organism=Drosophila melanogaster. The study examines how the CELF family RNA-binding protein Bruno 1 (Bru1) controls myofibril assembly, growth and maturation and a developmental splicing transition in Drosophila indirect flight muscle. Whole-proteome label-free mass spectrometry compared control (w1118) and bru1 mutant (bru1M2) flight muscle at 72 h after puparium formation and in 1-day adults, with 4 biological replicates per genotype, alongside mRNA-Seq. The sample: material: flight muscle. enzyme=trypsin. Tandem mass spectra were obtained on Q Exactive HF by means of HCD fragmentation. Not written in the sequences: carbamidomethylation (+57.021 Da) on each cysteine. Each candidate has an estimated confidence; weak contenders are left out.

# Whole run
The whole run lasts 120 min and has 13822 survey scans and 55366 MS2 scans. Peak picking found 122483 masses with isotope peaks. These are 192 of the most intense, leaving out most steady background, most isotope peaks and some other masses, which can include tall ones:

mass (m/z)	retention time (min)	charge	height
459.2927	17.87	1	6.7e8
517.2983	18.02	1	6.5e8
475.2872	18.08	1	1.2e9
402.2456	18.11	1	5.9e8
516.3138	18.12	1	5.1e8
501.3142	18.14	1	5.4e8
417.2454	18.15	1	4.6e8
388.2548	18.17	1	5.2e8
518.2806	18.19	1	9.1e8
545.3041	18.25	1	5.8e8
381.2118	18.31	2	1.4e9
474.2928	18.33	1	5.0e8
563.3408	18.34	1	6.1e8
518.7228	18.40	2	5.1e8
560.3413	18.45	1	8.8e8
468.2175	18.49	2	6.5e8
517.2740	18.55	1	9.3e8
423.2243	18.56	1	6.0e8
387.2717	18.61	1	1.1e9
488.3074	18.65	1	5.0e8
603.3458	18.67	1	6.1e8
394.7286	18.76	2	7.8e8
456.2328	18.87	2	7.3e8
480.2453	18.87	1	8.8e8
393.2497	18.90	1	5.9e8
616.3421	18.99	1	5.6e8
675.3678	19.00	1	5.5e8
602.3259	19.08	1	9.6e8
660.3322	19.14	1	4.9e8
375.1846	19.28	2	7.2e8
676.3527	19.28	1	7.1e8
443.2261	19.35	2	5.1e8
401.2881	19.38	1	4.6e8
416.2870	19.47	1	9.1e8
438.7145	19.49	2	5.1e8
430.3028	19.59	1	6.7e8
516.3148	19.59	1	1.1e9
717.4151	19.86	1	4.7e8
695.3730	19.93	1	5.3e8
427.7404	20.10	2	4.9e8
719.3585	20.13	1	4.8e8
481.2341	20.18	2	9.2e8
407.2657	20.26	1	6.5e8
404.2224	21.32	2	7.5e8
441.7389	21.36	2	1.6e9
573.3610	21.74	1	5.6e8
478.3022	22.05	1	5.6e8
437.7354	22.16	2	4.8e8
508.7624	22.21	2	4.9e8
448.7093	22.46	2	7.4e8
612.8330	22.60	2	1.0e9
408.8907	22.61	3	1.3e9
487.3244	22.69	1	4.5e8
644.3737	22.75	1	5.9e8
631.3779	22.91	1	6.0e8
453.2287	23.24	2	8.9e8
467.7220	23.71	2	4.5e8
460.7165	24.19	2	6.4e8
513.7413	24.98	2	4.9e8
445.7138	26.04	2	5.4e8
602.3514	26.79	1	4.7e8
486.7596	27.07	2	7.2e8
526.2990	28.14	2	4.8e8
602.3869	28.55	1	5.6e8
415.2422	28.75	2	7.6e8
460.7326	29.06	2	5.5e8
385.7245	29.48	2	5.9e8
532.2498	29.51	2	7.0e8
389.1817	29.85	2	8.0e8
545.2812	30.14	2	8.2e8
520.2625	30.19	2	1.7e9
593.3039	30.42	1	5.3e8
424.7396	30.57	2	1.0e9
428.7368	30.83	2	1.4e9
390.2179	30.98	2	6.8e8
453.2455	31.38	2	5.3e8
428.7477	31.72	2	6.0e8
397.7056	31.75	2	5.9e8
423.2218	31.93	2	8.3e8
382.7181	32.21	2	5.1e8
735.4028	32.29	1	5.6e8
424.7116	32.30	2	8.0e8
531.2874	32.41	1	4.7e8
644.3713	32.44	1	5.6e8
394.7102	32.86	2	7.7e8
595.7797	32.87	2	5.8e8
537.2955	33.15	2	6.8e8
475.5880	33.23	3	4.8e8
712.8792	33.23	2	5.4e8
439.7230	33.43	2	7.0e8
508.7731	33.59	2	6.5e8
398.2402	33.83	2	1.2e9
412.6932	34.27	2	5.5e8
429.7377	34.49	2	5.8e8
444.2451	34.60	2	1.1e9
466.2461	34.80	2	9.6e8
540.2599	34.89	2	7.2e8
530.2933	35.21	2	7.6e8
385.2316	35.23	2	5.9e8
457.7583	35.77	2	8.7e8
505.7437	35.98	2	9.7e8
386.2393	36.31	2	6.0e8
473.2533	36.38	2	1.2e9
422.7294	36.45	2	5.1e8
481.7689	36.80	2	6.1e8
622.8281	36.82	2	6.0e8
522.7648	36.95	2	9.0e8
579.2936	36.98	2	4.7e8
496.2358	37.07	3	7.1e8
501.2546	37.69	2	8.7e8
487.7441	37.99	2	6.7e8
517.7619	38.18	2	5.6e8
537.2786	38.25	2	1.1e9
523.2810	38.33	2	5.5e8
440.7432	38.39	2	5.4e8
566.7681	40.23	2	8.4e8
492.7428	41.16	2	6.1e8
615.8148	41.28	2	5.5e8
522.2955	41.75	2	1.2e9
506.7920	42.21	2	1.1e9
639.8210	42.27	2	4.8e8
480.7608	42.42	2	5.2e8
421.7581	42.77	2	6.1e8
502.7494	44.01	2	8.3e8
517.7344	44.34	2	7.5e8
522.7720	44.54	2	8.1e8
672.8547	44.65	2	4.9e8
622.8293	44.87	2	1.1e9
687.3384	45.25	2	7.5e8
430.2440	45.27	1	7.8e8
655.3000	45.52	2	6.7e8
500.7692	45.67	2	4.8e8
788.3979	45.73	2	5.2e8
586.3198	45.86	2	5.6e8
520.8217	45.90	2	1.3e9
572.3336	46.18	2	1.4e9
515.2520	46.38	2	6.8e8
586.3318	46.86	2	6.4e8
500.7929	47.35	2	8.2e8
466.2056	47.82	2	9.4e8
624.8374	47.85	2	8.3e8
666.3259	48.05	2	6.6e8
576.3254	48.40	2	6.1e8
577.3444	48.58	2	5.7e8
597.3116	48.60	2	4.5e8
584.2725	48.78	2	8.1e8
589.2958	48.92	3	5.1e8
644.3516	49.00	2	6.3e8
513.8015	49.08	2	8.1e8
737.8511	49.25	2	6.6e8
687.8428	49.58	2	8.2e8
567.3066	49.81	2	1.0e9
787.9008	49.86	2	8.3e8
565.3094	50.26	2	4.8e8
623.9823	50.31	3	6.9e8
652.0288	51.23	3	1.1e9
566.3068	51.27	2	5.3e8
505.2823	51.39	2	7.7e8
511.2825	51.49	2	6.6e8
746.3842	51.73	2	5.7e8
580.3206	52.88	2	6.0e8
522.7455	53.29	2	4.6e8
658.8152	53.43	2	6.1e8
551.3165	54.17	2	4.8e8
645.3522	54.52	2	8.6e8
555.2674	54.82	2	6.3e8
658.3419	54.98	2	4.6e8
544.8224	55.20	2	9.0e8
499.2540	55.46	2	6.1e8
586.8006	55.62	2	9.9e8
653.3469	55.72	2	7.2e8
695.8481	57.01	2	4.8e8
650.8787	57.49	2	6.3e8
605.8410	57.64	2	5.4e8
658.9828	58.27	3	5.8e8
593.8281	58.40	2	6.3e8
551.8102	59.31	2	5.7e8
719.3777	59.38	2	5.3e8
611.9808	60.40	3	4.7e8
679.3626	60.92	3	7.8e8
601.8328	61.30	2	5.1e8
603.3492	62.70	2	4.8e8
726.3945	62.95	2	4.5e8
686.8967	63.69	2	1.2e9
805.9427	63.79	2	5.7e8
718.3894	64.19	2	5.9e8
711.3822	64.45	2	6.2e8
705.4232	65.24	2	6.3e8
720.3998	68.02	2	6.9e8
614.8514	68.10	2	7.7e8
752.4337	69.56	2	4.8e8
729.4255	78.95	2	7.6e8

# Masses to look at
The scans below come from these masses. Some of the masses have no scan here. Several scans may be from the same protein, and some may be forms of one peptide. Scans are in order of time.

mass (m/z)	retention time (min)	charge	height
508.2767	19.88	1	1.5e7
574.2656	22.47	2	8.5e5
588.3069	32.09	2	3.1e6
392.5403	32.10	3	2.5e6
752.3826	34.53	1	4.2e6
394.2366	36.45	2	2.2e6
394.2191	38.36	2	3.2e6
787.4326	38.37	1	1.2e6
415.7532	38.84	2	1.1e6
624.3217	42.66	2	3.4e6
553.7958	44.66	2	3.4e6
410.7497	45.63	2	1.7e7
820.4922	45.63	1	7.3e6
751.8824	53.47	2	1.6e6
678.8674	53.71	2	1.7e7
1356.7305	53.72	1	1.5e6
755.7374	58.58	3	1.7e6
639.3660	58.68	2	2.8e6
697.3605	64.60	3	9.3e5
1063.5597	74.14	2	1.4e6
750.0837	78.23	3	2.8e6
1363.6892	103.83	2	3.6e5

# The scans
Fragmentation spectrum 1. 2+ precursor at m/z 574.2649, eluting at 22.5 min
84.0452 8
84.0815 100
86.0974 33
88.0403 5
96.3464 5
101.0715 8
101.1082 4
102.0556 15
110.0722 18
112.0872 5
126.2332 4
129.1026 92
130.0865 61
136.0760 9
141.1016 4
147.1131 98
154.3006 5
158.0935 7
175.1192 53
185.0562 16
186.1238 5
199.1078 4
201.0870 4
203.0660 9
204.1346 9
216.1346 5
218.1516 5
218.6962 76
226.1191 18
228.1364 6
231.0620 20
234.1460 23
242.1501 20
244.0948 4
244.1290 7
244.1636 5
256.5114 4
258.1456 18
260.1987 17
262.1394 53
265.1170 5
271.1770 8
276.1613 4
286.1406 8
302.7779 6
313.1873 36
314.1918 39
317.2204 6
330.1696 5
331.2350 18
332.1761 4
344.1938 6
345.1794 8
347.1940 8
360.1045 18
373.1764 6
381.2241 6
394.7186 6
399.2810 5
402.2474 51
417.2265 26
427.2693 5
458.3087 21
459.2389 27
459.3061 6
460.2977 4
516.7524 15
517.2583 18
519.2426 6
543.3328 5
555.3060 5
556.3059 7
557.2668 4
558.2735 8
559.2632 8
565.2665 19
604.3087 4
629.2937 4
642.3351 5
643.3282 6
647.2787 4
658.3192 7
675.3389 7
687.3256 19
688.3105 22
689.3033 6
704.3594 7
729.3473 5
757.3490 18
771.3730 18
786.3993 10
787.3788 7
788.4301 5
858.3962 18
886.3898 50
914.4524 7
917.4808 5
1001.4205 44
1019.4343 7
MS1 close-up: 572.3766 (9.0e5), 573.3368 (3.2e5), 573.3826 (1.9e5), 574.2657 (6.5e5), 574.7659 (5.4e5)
Interpreted peaks: y1 +K = 147.1131; y2 +D = 262.1394; y5 +GAE = 519.2426; y6 +R = 675.3389; y7 +I = 788.4301; y7^2+ = 394.7186; y8 +E = 917.4808; y8^2+ = 459.2389; y9^2+ +D = 516.7524; b2 +DD = 231.0620; b3 +E = 360.1045; b5 +IR = 629.2937; b7 +GA = 757.3490; b8 +E = 886.3898; b9 +D = 1001.4205; y1-H2O = 129.1026; y1-NH3 = 130.0865; y2-H2O = 244.1290; y3-H2O = 373.1764; y6-NH3 = 658.3192; a1 = 88.0403; a2 = 203.0660; a8 = 858.3962; prec-H2O^2+ = 565.2665; immonium E-H2O = 84.0452; immonium K-NH3 = 84.0815; immonium L/I = 86.0974; immonium K = 101.1082; immonium E = 102.0556; immonium R-NH3 = 112.0872; y9^2+ iso1 = 517.2583
Potential peptides:
* DDEIRGAEDK	secure

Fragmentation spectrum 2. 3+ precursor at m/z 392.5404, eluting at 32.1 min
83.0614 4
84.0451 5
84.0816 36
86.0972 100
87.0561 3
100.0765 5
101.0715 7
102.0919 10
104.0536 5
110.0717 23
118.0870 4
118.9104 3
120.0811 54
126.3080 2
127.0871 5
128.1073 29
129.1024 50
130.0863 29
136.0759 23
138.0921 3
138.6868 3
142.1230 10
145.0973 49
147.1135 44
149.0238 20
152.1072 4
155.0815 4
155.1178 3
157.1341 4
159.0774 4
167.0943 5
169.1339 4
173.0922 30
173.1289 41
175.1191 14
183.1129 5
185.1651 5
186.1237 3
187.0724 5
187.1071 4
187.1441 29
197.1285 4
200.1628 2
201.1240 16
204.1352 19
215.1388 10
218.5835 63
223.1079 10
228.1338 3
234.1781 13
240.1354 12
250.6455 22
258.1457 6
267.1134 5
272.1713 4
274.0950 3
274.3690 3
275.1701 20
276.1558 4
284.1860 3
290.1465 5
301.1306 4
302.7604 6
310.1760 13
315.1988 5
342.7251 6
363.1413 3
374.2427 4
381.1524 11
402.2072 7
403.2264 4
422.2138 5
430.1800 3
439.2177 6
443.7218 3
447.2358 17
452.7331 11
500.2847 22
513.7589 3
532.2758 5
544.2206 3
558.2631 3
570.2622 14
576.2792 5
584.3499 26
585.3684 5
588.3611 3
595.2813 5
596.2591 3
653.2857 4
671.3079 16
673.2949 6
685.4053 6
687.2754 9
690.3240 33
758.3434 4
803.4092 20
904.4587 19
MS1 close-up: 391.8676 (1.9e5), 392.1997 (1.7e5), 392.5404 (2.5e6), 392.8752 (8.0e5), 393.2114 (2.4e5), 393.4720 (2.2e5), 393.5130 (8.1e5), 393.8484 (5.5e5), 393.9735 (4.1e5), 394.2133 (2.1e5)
Interpreted peaks: y1 +K = 147.1135; y2 +Y = 310.1760; y3 +H = 447.2358; y4 +E = 576.2792; y5 +N = 690.3240; y6 +L = 803.4092; y6^2+ = 402.2072; y7 +T = 904.4587; y7^2+ = 452.7331; b2 +VT = 201.1240; y1-H2O = 129.1024; y1-NH3 = 130.0863; y4-H2O = 558.2631; y5-NH3 = 673.2949; y7-H2O^2+ = 443.7218; b2-H2O = 183.1129; a2 = 173.1289; internal NEH-H2O = 363.1413; internal NEH = 381.1524; internal NEHY = 544.2206; immonium E-H2O = 84.0451; immonium K-NH3 = 84.0816; immonium L/I = 86.0972; immonium N = 87.0561; immonium H = 110.0717; immonium Y = 136.0759
Potential peptides:
* VTATLNEHYK	secure

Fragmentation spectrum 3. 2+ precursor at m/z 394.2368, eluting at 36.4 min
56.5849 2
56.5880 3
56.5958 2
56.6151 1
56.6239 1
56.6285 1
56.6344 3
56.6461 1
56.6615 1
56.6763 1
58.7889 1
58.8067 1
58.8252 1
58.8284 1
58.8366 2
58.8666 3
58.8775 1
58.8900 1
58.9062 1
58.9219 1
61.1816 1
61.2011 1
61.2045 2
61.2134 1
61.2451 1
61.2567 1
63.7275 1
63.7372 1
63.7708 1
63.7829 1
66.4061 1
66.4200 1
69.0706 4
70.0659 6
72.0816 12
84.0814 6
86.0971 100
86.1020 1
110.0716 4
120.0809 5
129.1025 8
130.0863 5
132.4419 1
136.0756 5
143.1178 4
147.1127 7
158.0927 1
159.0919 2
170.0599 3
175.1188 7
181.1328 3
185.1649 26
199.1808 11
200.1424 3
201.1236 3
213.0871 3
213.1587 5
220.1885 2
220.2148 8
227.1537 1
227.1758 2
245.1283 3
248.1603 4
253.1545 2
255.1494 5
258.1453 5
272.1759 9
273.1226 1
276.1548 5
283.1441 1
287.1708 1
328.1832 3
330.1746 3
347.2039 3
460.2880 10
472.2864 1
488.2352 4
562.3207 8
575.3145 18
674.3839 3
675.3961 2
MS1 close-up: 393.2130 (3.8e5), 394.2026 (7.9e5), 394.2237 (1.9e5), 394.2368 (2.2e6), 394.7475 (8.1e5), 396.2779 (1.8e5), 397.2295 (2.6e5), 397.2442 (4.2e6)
Interpreted peaks: y1 +R = 175.1188; y3 +TA = 347.2039; y4 +I = 460.2880; y5 +D = 575.3145; y6 +V = 674.3839; b2 +IV = 213.1587; b3 +D = 328.1832; y1-NH3 = 158.0927; y3-NH3 = 330.1746; a2 = 185.1649; immonium V = 72.0816; immonium L/I = 86.0971
Potential peptides:
* IVDITAR	secure

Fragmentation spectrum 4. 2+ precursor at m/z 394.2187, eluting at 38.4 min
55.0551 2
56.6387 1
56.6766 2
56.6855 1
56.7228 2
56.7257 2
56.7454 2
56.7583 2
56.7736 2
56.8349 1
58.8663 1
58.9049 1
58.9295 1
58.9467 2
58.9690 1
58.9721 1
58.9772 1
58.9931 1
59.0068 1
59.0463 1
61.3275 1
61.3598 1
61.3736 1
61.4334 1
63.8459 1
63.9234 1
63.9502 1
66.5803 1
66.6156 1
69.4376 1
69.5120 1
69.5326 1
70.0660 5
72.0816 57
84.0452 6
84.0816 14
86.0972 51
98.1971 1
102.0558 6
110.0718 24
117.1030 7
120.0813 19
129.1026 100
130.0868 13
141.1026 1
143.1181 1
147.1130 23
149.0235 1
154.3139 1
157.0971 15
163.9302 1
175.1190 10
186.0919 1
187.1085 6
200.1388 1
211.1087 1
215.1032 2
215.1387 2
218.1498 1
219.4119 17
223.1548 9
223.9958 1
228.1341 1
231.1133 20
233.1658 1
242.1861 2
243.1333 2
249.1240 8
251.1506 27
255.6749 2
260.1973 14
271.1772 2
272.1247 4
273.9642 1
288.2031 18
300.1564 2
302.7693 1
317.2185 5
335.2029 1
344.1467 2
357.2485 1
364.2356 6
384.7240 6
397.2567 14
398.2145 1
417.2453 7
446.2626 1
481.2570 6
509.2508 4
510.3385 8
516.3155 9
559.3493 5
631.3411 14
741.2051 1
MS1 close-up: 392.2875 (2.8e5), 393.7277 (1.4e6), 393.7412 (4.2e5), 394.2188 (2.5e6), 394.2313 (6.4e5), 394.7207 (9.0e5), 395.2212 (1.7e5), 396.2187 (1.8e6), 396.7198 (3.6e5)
Interpreted peaks: y1 +R = 175.1190; y2 +L = 288.2031; y3 +E = 417.2453; y4 +V = 516.3155; y5 +D = 631.3411; b2 +GV = 157.0971; b3 +D = 272.1247; y2-NH3 = 271.1772; a2 = 129.1026; internal VD-CO = 187.1085; internal VD = 215.1032; internal EL-CO = 215.1387; internal EL = 243.1333; internal DVE = 344.1467; immonium V = 72.0816; immonium E-H2O = 84.0452; immonium L/I = 86.0972; immonium E = 102.0558
Potential peptides:
* GVDVELR	secure

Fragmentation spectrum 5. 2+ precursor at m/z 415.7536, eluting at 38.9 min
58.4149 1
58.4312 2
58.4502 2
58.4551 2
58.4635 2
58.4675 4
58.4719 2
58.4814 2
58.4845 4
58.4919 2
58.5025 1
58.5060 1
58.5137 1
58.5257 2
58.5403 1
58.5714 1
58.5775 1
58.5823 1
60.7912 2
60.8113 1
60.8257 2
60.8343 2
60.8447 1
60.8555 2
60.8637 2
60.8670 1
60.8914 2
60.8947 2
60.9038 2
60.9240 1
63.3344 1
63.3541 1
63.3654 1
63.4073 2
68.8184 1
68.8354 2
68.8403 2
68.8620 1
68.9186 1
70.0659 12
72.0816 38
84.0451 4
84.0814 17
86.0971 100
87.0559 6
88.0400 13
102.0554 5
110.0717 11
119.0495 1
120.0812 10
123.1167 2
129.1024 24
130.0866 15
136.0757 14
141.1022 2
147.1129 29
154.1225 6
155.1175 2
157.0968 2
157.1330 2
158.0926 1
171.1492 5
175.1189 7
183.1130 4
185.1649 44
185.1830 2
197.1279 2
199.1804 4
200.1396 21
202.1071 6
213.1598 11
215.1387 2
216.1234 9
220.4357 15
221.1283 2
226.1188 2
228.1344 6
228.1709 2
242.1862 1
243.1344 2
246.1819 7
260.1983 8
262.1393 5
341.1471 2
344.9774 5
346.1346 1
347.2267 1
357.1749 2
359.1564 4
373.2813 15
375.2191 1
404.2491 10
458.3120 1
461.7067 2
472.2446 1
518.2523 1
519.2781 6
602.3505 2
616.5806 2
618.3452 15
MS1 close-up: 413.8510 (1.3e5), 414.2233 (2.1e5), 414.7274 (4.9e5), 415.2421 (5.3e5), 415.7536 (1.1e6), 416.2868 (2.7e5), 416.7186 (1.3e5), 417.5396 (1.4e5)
Interpreted peaks: y1 +K = 147.1129; y2 +I = 260.1983; y3 +S = 347.2267; y4 +G = 404.2491; y5 +D = 519.2781; y6 +V = 618.3452; b2 +LV = 213.1598; y1-H2O = 129.1024; y1-NH3 = 130.0866; y2-H2O = 242.1862; a2 = 185.1649; internal VDGS = 359.1564; immonium V = 72.0816; immonium K-NH3 = 84.0814; immonium L/I = 86.0971; immonium D = 88.0400
Potential peptides:
* LVVDGSIK	secure

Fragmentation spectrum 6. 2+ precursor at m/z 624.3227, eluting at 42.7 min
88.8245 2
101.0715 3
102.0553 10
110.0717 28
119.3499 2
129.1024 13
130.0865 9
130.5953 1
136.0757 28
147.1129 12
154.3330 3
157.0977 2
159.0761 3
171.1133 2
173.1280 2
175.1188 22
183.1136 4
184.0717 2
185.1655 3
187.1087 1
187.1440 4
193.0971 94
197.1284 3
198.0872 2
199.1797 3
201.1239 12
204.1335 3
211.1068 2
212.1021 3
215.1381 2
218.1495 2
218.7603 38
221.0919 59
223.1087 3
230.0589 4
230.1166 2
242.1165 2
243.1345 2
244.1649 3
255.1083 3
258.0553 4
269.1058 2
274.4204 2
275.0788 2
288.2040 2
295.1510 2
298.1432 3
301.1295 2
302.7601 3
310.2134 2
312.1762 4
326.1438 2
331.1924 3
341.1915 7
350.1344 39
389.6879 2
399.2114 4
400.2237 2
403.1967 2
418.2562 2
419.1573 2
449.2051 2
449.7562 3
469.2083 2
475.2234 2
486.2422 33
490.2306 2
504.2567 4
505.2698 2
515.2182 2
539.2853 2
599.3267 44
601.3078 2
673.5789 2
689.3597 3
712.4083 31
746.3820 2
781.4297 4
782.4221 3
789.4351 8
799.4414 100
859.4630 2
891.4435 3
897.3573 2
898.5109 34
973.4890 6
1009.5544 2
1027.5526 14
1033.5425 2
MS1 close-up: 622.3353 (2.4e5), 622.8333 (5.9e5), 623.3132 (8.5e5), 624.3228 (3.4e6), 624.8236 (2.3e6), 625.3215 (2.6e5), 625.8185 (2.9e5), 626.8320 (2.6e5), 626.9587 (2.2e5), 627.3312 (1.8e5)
Interpreted peaks: y1 +R = 175.1188; y2 +H = 312.1762; y3 +S = 399.2114; y4 +S = 486.2422; y5 +I = 599.3267; y6 +I = 712.4083; y7 +S = 799.4414; y7^2+ = 400.2237; y8 +V = 898.5109; y8^2+ = 449.7562; y9 +E = 1027.5526; b2 +GY = 221.0919; b3 +E = 350.1344; b4 +V = 449.2051; y2-NH3 = 295.1510; y7-H2O = 781.4297; y7-NH3 = 782.4221; y9-H2O^2+ = 505.2698; a2 = 193.0971; internal SI-CO = 173.1280; internal SI-H2O = 183.1136; internal VS = 187.1087; internal SI = 201.1239; immonium E = 102.0553; immonium H = 110.0717; immonium Y = 136.0757
Potential peptides:
* GYEVSIISSHR	secure

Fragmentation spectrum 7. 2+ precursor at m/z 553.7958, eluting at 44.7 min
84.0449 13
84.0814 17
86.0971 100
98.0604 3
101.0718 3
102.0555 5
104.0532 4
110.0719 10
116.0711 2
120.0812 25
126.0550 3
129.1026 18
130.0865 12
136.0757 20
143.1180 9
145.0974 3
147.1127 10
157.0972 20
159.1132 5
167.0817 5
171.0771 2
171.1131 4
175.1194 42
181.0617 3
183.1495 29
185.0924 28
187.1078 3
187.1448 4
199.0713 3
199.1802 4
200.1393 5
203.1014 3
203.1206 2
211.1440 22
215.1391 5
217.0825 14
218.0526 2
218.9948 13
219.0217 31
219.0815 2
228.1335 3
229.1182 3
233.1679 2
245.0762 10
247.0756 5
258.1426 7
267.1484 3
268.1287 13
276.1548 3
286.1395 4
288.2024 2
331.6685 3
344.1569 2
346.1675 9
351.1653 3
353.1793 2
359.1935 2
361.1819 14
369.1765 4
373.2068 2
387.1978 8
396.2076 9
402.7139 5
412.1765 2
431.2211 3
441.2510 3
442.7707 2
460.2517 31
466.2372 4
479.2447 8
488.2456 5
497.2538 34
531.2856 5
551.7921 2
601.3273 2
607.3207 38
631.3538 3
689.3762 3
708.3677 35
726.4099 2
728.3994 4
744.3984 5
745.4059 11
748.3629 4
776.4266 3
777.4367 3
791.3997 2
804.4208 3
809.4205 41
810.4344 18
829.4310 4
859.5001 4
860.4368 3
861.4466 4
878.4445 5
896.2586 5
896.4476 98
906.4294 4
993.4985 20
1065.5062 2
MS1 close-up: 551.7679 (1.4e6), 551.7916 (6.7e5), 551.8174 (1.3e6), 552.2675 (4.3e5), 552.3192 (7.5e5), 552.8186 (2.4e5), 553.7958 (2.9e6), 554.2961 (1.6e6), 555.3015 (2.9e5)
Interpreted peaks: y1 +R = 175.1194; y3 +AD = 361.1819; y4 +V = 460.2517; y5 +F = 607.3207; y6 +T = 708.3677; y7 +T = 809.4205; y8 +S = 896.4476; y9 +P = 993.4985; y9^2+ = 497.2538; b2 +LP = 211.1440; y3-NH3 = 344.1569; y7-H2O = 791.3997; y7-H2O^2+ = 396.2076; y8-H2O = 878.4445; y9-H2O^2+ = 488.2456; b7-H2O = 728.3994; a2 = 183.1495; internal VA-CO = 143.1180; internal PS-CO = 157.0972; internal PS-H2O = 167.0817; internal VA = 171.1131; internal PS = 185.0924; internal TT = 203.1014; internal PST-H2O = 268.1287; internal PST = 286.1395; immonium L/I = 86.0971; immonium F = 120.0812
Potential peptides:
* LPSTTFVADR	secure

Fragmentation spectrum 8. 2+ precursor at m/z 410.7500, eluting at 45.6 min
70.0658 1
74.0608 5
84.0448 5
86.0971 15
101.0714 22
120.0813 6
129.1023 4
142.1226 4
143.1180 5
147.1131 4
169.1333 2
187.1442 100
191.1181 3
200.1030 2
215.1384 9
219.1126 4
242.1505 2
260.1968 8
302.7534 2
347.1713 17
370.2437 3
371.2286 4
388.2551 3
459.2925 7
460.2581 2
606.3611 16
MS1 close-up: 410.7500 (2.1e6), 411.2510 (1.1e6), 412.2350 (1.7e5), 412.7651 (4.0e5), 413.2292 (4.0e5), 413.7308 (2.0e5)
Interpreted peaks: y1 +K = 147.1131; y2 +L = 260.1968; y3 +Q = 388.2551; y4 +A = 459.2925; y5 +F = 606.3611; b2 +TI = 215.1384; y1-H2O = 129.1023; y3-H2O = 370.2437; y3-NH3 = 371.2286; a1 = 74.0608; a2 = 187.1442; internal FA-CO = 191.1181; internal AQ = 200.1030; internal FA = 219.1126; internal QL = 242.1505; internal FAQ = 347.1713; internal IFAQ = 460.2581; immonium Q-NH3 = 84.0448; immonium L/I = 86.0971; immonium Q = 101.0714; immonium F = 120.0813
Potential peptides:
* TIFAQLK	secure

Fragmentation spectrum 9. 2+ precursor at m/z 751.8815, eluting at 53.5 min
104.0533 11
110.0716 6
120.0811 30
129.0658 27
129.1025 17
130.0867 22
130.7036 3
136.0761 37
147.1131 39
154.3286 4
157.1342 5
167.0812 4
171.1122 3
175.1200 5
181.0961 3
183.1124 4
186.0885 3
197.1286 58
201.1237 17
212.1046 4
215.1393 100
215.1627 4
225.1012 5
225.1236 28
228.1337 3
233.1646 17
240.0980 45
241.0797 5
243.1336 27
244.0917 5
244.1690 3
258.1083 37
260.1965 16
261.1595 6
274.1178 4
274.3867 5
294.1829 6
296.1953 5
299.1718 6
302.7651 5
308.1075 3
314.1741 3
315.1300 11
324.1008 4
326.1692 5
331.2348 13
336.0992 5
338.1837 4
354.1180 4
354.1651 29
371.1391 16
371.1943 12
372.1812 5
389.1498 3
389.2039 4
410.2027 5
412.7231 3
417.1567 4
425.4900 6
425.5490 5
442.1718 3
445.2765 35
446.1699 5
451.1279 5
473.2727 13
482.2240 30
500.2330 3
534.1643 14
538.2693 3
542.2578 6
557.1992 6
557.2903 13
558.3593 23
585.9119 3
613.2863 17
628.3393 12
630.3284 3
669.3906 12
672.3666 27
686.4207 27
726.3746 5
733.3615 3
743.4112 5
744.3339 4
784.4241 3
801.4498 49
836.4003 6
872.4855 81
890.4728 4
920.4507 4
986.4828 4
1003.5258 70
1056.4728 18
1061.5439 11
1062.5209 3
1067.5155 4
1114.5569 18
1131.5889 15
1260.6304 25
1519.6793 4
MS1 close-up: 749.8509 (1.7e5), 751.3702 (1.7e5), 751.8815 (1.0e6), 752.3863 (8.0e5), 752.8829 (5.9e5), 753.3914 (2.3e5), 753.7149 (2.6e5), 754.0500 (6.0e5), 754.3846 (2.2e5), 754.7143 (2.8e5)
Interpreted peaks: y1 +K = 147.1131; y2 +I = 260.1965; y3 +A = 331.2348; y4 +N = 445.2765; y5 +I = 558.3593; y6 +Q = 686.4207; y7 +D = 801.4498; y8 +A = 872.4855; y9 +M = 1003.5258; y10 +Q = 1131.5889; y11 +E = 1260.6304; b2 +EI = 243.1336; b3 +E = 372.1812; b4 +Q = 500.2330; y1-H2O = 129.1025; y1-NH3 = 130.0867; y6-NH3 = 669.3906; y7-NH3 = 784.4241; y10-NH3 = 1114.5569; y10-H2O^2+ = 557.2903; b2-H2O = 225.1236; b3-H2O = 354.1651; b4-H2O = 482.2240; a2 = 215.1393; internal NA = 186.0885; internal IN = 228.1337; internal EQ-H2O = 240.0980; internal DQ = 244.0917; internal EQ = 258.1083; internal INA = 299.1718; internal ADQ = 315.1300; internal EQM-H2O = 371.1391; internal IEQ = 371.1943; internal EQM = 389.1498; internal QMAD = 446.1699; immonium M = 104.0533
Potential peptides:
* EIEQMADQINAIK	secure

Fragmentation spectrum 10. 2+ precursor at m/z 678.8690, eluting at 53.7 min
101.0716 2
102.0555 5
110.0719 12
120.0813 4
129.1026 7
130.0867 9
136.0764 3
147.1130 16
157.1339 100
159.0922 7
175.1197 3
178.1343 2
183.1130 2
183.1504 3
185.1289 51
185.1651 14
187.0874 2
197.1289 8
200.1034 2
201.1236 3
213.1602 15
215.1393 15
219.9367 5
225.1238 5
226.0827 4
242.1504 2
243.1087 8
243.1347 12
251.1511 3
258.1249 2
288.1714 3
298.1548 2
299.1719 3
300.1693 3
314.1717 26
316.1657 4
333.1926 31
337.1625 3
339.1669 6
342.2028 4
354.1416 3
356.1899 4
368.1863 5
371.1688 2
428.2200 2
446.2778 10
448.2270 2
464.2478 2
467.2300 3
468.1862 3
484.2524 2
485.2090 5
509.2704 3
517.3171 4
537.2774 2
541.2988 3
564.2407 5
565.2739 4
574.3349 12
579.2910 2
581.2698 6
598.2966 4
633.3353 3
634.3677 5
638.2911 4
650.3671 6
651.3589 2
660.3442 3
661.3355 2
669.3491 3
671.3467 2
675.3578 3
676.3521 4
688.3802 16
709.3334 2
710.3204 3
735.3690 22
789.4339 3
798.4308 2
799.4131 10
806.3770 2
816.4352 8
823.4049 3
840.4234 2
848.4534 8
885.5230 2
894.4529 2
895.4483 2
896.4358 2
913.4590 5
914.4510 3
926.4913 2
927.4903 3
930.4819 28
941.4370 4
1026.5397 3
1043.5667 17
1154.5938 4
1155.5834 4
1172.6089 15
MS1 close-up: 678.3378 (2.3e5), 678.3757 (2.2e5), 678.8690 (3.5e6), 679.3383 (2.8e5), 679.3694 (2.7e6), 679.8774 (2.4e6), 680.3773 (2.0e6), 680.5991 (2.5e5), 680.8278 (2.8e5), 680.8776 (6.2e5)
Interpreted peaks: y1 +K = 147.1130; y2 +W = 333.1926; y3 +I = 446.2778; y4 +A = 517.3171; y5 +G = 574.3349; y6 +N = 688.3802; y7 +Q = 816.4352; y8 +N = 930.4819; y9 +L = 1043.5667; y10 +E = 1172.6089; b2 +AI = 185.1289; b3 +E = 314.1717; b5 +LN = 541.2988; b8 +QNG = 840.4234; y1-H2O = 129.1026; y1-NH3 = 130.0867; y2-NH3 = 316.1657; y6-NH3 = 671.3467; y7-NH3 = 799.4131; y8-NH3 = 913.4590; y9-NH3 = 1026.5397; y10-H2O = 1154.5938; y10-NH3 = 1155.5834; a2 = 157.1339; internal IE-CO = 215.1393; internal IE-H2O = 225.1238; internal GAI = 242.1504; internal NQ = 243.1087; internal IE = 243.1347; internal IW = 300.1693; internal QNGA = 371.1688; immonium Q = 101.0716; immonium E = 102.0555; immonium W = 159.0922
Potential peptides:
* AIELNQNGAIWK	secure

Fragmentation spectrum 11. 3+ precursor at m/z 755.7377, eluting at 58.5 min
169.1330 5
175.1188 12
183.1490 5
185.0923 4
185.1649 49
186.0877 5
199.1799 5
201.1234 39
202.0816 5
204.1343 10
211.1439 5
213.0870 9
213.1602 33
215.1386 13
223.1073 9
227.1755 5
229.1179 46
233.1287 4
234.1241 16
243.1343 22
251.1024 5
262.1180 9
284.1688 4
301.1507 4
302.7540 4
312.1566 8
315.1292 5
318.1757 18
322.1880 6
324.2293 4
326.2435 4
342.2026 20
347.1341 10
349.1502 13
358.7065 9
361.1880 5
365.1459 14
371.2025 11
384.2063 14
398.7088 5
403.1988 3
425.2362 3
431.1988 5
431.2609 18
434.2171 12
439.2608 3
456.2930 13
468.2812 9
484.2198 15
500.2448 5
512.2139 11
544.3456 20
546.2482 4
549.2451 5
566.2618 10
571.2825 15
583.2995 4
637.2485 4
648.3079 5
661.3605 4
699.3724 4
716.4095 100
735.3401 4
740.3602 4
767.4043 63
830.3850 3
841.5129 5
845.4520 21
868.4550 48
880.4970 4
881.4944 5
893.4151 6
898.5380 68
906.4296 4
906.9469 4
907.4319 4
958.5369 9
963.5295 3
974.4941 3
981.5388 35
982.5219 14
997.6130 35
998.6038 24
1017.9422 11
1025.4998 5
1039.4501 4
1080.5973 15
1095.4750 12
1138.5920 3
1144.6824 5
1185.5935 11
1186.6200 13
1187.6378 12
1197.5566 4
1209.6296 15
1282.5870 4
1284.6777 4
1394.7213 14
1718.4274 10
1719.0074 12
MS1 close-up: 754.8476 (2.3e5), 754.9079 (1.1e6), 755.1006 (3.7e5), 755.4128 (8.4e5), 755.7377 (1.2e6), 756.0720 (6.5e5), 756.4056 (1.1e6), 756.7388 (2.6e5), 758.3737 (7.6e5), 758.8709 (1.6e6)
Interpreted peaks: y2 +HK = 284.1688; y3 +S = 371.2025; y4 +E = 500.2448; y5 +A = 571.2825; y7 +PV = 767.4043; y7^2+ = 384.2063; y8 +T = 868.4550; y9 +I = 981.5388; y10 +V = 1080.5973; y11 +E = 1209.6296; y13 +GQ = 1394.7213; b2 +LV = 213.1602; b3 +L = 326.2435; b11 = 1185.5935; b12 +V = 1284.6777; y9-H2O = 963.5295; a2 = 185.1649; internal GQE = 315.1292; internal VLE = 342.2026
Potential peptides:
* LVLESESLGQEVITPVAESHK	secure
Apparently also in the isolation window: YSNFVGSPILLNGK/2 at m/z 754.91, with y2 = 204.1343; b2 = 251.1024; y3 = 318.1757; b3 = 365.1459; y4 = 431.2609; b4 = 512.2139; y5 = 544.3456; y8 = 841.5129; y9 = 898.5380

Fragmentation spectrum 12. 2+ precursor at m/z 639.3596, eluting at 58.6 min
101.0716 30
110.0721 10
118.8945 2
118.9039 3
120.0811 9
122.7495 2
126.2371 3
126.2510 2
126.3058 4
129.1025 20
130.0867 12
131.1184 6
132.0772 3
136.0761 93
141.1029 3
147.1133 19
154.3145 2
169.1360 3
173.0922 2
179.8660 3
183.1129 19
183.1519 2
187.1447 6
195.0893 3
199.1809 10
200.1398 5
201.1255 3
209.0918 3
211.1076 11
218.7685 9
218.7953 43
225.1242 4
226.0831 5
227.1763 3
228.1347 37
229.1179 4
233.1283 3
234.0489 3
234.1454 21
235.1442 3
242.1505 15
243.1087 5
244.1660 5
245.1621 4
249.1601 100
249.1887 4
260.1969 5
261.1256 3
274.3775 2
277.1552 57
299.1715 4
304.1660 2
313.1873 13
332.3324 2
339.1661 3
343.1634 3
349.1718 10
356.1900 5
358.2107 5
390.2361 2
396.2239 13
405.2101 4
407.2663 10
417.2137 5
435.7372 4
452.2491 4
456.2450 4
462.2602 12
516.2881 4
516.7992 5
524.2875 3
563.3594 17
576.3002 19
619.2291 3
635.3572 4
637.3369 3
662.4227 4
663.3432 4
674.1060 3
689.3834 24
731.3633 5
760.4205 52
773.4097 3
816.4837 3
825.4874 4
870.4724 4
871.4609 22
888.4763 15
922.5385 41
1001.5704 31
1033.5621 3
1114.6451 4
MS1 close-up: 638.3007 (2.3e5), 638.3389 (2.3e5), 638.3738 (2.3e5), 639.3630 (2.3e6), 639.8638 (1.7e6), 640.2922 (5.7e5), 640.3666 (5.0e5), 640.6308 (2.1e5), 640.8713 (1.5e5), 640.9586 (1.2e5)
Interpreted peaks: y1 +K = 147.1133; y2 +S = 234.1454; y3 +D = 349.1718; y4 +L = 462.2602; y5 +N = 576.3002; y6 +I = 689.3834; y7 +A = 760.4205; y8 +Q = 888.4763; y9 +L = 1001.5704; y10 +L = 1114.6451; b2 +YL = 277.1552; b3 +L = 390.2361; y1-H2O = 129.1025; y1-NH3 = 130.0867; y8-H2O = 870.4724; y8-NH3 = 871.4609; y8-H2O^2+ = 435.7372; a2 = 249.1601; internal LL-CO = 199.1809; internal LD-CO = 201.1255; internal LL = 227.1763; internal LD = 229.1179; internal LQ = 242.1505; internal AIN = 299.1715; internal LQA = 313.1873; internal NLD = 343.1634; internal INLD = 456.2450; immonium Q = 101.0716; immonium Y = 136.0761
Potential peptides:
* YLLQAINLDSK	secure
Apparently also in the isolation window: LNQPYVGVFLK/2 at m/z 639.37, with b2 = 228.1347; y2 = 260.1969; y3 = 407.2663; y5 = 563.3594; y6 = 662.4227; y7 = 825.4874; y8 = 922.5385

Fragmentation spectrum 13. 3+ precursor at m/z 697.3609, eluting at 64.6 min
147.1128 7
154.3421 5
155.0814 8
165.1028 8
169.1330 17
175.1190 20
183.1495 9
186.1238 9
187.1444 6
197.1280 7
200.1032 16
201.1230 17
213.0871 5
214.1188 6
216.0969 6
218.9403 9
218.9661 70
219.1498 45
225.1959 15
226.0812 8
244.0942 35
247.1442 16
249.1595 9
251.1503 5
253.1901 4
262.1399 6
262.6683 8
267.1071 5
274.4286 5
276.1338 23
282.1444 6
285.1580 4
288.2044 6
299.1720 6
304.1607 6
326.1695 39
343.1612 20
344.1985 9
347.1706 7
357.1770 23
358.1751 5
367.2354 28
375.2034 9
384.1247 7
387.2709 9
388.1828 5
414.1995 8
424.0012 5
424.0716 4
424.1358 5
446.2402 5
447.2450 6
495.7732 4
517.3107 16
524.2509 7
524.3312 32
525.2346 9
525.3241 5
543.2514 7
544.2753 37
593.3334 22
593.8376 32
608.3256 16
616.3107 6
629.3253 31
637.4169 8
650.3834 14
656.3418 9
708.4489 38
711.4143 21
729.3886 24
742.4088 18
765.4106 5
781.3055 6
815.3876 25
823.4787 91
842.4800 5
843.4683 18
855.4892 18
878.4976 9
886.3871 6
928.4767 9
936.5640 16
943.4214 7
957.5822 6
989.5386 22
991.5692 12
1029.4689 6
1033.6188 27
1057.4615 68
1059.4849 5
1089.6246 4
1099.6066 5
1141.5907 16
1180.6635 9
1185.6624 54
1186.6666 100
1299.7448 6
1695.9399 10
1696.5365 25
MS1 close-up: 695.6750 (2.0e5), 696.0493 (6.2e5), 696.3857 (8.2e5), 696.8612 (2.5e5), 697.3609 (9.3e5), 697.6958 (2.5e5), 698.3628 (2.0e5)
Interpreted peaks: y1 +R = 175.1190; y2 +L = 288.2044; y3 +V = 387.2709; y4 +H = 524.3312; y4^2+ = 262.6683; y5 +L = 637.4169; y6 +A = 708.4489; y7 +D = 823.4787; y8 +L = 936.5640; y9 +P = 1033.6188; y9^2+ = 517.3107; b4 = 543.2514; b5 +L = 656.3418; b7 +DD = 886.3871; b8 +G = 943.4214; b9 +N = 1057.4615; y11-H2O = 1186.6666; y11-H2O^2+ = 593.8376; y14-H2O^2+ = 765.4106; b3-H2O = 388.1828; a2 = 249.1595; a9 = 1029.4689; internal PLD = 326.1695
Potential peptides:
* YLEHLDDGNPLDALHVLR	secure

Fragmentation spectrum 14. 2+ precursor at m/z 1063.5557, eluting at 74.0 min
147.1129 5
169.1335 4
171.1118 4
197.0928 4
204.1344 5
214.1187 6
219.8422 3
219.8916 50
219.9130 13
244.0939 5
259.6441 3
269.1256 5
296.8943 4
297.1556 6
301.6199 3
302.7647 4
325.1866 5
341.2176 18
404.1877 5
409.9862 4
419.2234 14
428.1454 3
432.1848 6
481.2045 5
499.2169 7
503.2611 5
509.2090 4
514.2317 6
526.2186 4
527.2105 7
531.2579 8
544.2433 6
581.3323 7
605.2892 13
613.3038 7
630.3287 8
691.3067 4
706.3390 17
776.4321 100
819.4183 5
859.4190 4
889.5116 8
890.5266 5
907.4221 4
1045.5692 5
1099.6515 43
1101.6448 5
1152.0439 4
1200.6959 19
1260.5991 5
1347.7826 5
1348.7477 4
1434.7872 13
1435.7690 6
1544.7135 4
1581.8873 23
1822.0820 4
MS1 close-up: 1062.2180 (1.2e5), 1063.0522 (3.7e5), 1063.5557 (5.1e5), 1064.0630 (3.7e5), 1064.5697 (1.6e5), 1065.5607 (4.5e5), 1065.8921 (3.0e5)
Interpreted peaks: y1 +K = 147.1129; y7 = 776.4321; y8 +I = 889.5116; y10 +PI = 1099.6515; y11 +T = 1200.6959; y12 +F = 1347.7826; y13 +S = 1434.7872; y14 +F = 1581.8873; b6 = 544.2433; b7 +F = 691.3067; b5-NH3 = 428.1454; b6-H2O = 526.2186; b6-NH3 = 527.2105; internal PGN = 269.1256; internal PGNYV = 531.2579; internal PGNYVV = 630.3287
Potential peptides:
* SDANGVFSFTPIIPGNYVVK as its M+1 isotope	probable

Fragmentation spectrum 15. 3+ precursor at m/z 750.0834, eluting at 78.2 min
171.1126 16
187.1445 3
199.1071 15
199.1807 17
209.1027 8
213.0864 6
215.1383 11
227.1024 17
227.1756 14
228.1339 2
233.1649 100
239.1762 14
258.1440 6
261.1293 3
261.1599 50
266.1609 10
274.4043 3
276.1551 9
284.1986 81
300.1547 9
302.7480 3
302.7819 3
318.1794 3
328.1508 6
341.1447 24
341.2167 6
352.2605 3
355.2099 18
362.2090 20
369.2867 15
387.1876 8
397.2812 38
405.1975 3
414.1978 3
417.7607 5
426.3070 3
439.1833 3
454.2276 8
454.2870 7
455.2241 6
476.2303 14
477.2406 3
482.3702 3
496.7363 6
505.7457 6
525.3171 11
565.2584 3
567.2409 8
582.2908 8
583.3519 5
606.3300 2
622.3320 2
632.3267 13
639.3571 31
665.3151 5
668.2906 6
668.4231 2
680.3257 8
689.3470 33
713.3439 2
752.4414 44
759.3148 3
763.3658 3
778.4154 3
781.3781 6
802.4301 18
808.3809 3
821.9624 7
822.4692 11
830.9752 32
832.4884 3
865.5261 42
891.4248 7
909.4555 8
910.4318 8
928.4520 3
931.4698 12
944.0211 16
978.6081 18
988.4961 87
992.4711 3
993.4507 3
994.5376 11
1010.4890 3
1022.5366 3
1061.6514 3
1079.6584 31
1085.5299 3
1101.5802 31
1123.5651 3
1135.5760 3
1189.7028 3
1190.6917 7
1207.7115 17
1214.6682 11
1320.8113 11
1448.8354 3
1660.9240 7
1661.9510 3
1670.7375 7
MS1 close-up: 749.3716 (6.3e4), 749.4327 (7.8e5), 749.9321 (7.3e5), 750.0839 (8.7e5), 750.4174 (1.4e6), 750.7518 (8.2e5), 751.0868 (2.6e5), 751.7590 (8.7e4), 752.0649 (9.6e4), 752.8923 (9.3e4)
Interpreted peaks: y3 +AHK = 355.2099; y5 +AV = 525.3171; y6 +N = 639.3571; y7 +I = 752.4414; y8 +I = 865.5261; y9 +L = 978.6081; y10 +T = 1079.6584; y11 +Q = 1207.7115; y12 +L = 1320.8113; y15 +PDQ = 1660.9240; y15^2+ = 830.9752; y17^2+ +PE = 944.0211; y18^2+ +T = 994.5376; b2 +FI = 261.1599; b3 +T = 362.2090; b8 = 928.4520; y2-H2O = 266.1609; y6-NH3 = 622.3320; y10-H2O = 1061.6514; y11-H2O = 1189.7028; y11-NH3 = 1190.6917; y15-H2O^2+ = 821.9624; y15-NH3^2+ = 822.4692; b8-H2O = 910.4318; a2 = 233.1649; internal IT-CO = 187.1445; internal TP = 199.1071; internal LI-CO = 199.1807; internal AH = 209.1027; internal PD = 213.0864; internal IT = 215.1383; internal PE = 227.1024; internal LI = 227.1756; internal IN = 228.1339; internal TPE = 328.1508; internal PDQ = 341.1447; internal IIN = 341.2167; internal PEPD = 439.1833; internal PDQL = 454.2276; internal PEPDQ = 567.2409; internal PDQLQ = 582.2908; internal PEPDQL = 680.3257
Potential peptides:
* FITPEPDQLQTLIINAVAHK	secure
Apparently also in the isolation window: GIILIGEIGGVAEEK/2 at m/z 749.43, with b2 = 171.1126; y2 = 276.1551; b3 = 284.1986; b4 = 397.2812; y3 = 405.1975; y6 = 632.3267; y7 = 689.3470; y8 = 802.4301; y9 = 931.4698; y10 = 988.4961; y11 = 1101.5802; y12 = 1214.6682

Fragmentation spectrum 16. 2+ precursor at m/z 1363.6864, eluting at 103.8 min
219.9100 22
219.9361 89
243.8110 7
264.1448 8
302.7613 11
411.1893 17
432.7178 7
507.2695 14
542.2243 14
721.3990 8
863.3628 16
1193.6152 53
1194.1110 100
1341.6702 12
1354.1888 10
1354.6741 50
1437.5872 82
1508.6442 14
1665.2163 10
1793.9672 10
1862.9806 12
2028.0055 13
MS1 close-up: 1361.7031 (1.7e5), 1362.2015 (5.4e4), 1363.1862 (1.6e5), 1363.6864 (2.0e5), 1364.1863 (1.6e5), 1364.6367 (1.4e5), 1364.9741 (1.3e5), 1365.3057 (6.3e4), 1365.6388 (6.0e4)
Interpreted peaks: nothing assigned
Potential peptides: not identified

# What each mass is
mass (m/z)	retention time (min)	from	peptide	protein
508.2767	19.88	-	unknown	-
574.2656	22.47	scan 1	DDEIRGAEDK	EndoA
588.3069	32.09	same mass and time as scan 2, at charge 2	VTATLNEHYK	FI04003p (B9EQR0)
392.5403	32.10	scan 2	VTATLNEHYK	FI04003p (B9EQR0)
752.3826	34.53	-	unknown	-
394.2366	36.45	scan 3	IVDITAR	FI04003p (B9EQR0)
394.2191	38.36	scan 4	GVDVELR	FI04003p (B9EQR0)
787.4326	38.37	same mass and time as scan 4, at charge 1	GVDVELR	FI04003p (B9EQR0)
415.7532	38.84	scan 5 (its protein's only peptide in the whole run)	LVVDGSIK	Nrx-IV (rests on one peptide)
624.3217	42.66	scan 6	GYEVSIISSHR	FI04003p (B9EQR0)
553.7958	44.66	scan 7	LPSTTFVADR	FI04003p (B9EQR0)
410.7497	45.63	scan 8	TIFAQLK	Adh
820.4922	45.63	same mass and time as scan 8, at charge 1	TIFAQLK	Adh
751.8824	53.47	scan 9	EIEQMADQINAIK	FI04003p (B9EQR0)
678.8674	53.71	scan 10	AIELNQNGAIWK	Adh
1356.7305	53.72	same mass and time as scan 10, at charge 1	AIELNQNGAIWK	Adh
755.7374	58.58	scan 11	LVLESESLGQEVITPVAESHK	FI04003p (B9EQR0)
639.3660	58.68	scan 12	YLLQAINLDSK	FI04003p (B9EQR0)
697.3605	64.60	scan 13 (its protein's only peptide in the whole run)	YLEHLDDGNPLDALHVLR	CG7611 (rests on one peptide)
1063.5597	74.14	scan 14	SDANGVFSFTPIIPGNYVVK as its M+1 isotope	FI04003p (B9EQR0)
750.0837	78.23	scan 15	FITPEPDQLQTLIINAVAHK	FI04003p (B9EQR0)
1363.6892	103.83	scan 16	unknown	-

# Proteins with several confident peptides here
- Scans 2, 3, 4, 6, 7, 9, 11, 12, 14 and 15: 10 peptides of FI04003p (CG1371-RA, B9EQR0). These scans cover residues 136-142, 153-172, 279-289, 574-584, 640-659, 676-696, 1008-1024, 1090-1099 and 1181-1193 of its 1200 residues.
- Scans 8 and 10: 2 peptides of Alcohol dehydrogenase (Adh, P00334). These scans cover residues 79-85 and 226-237 of its 256 residues.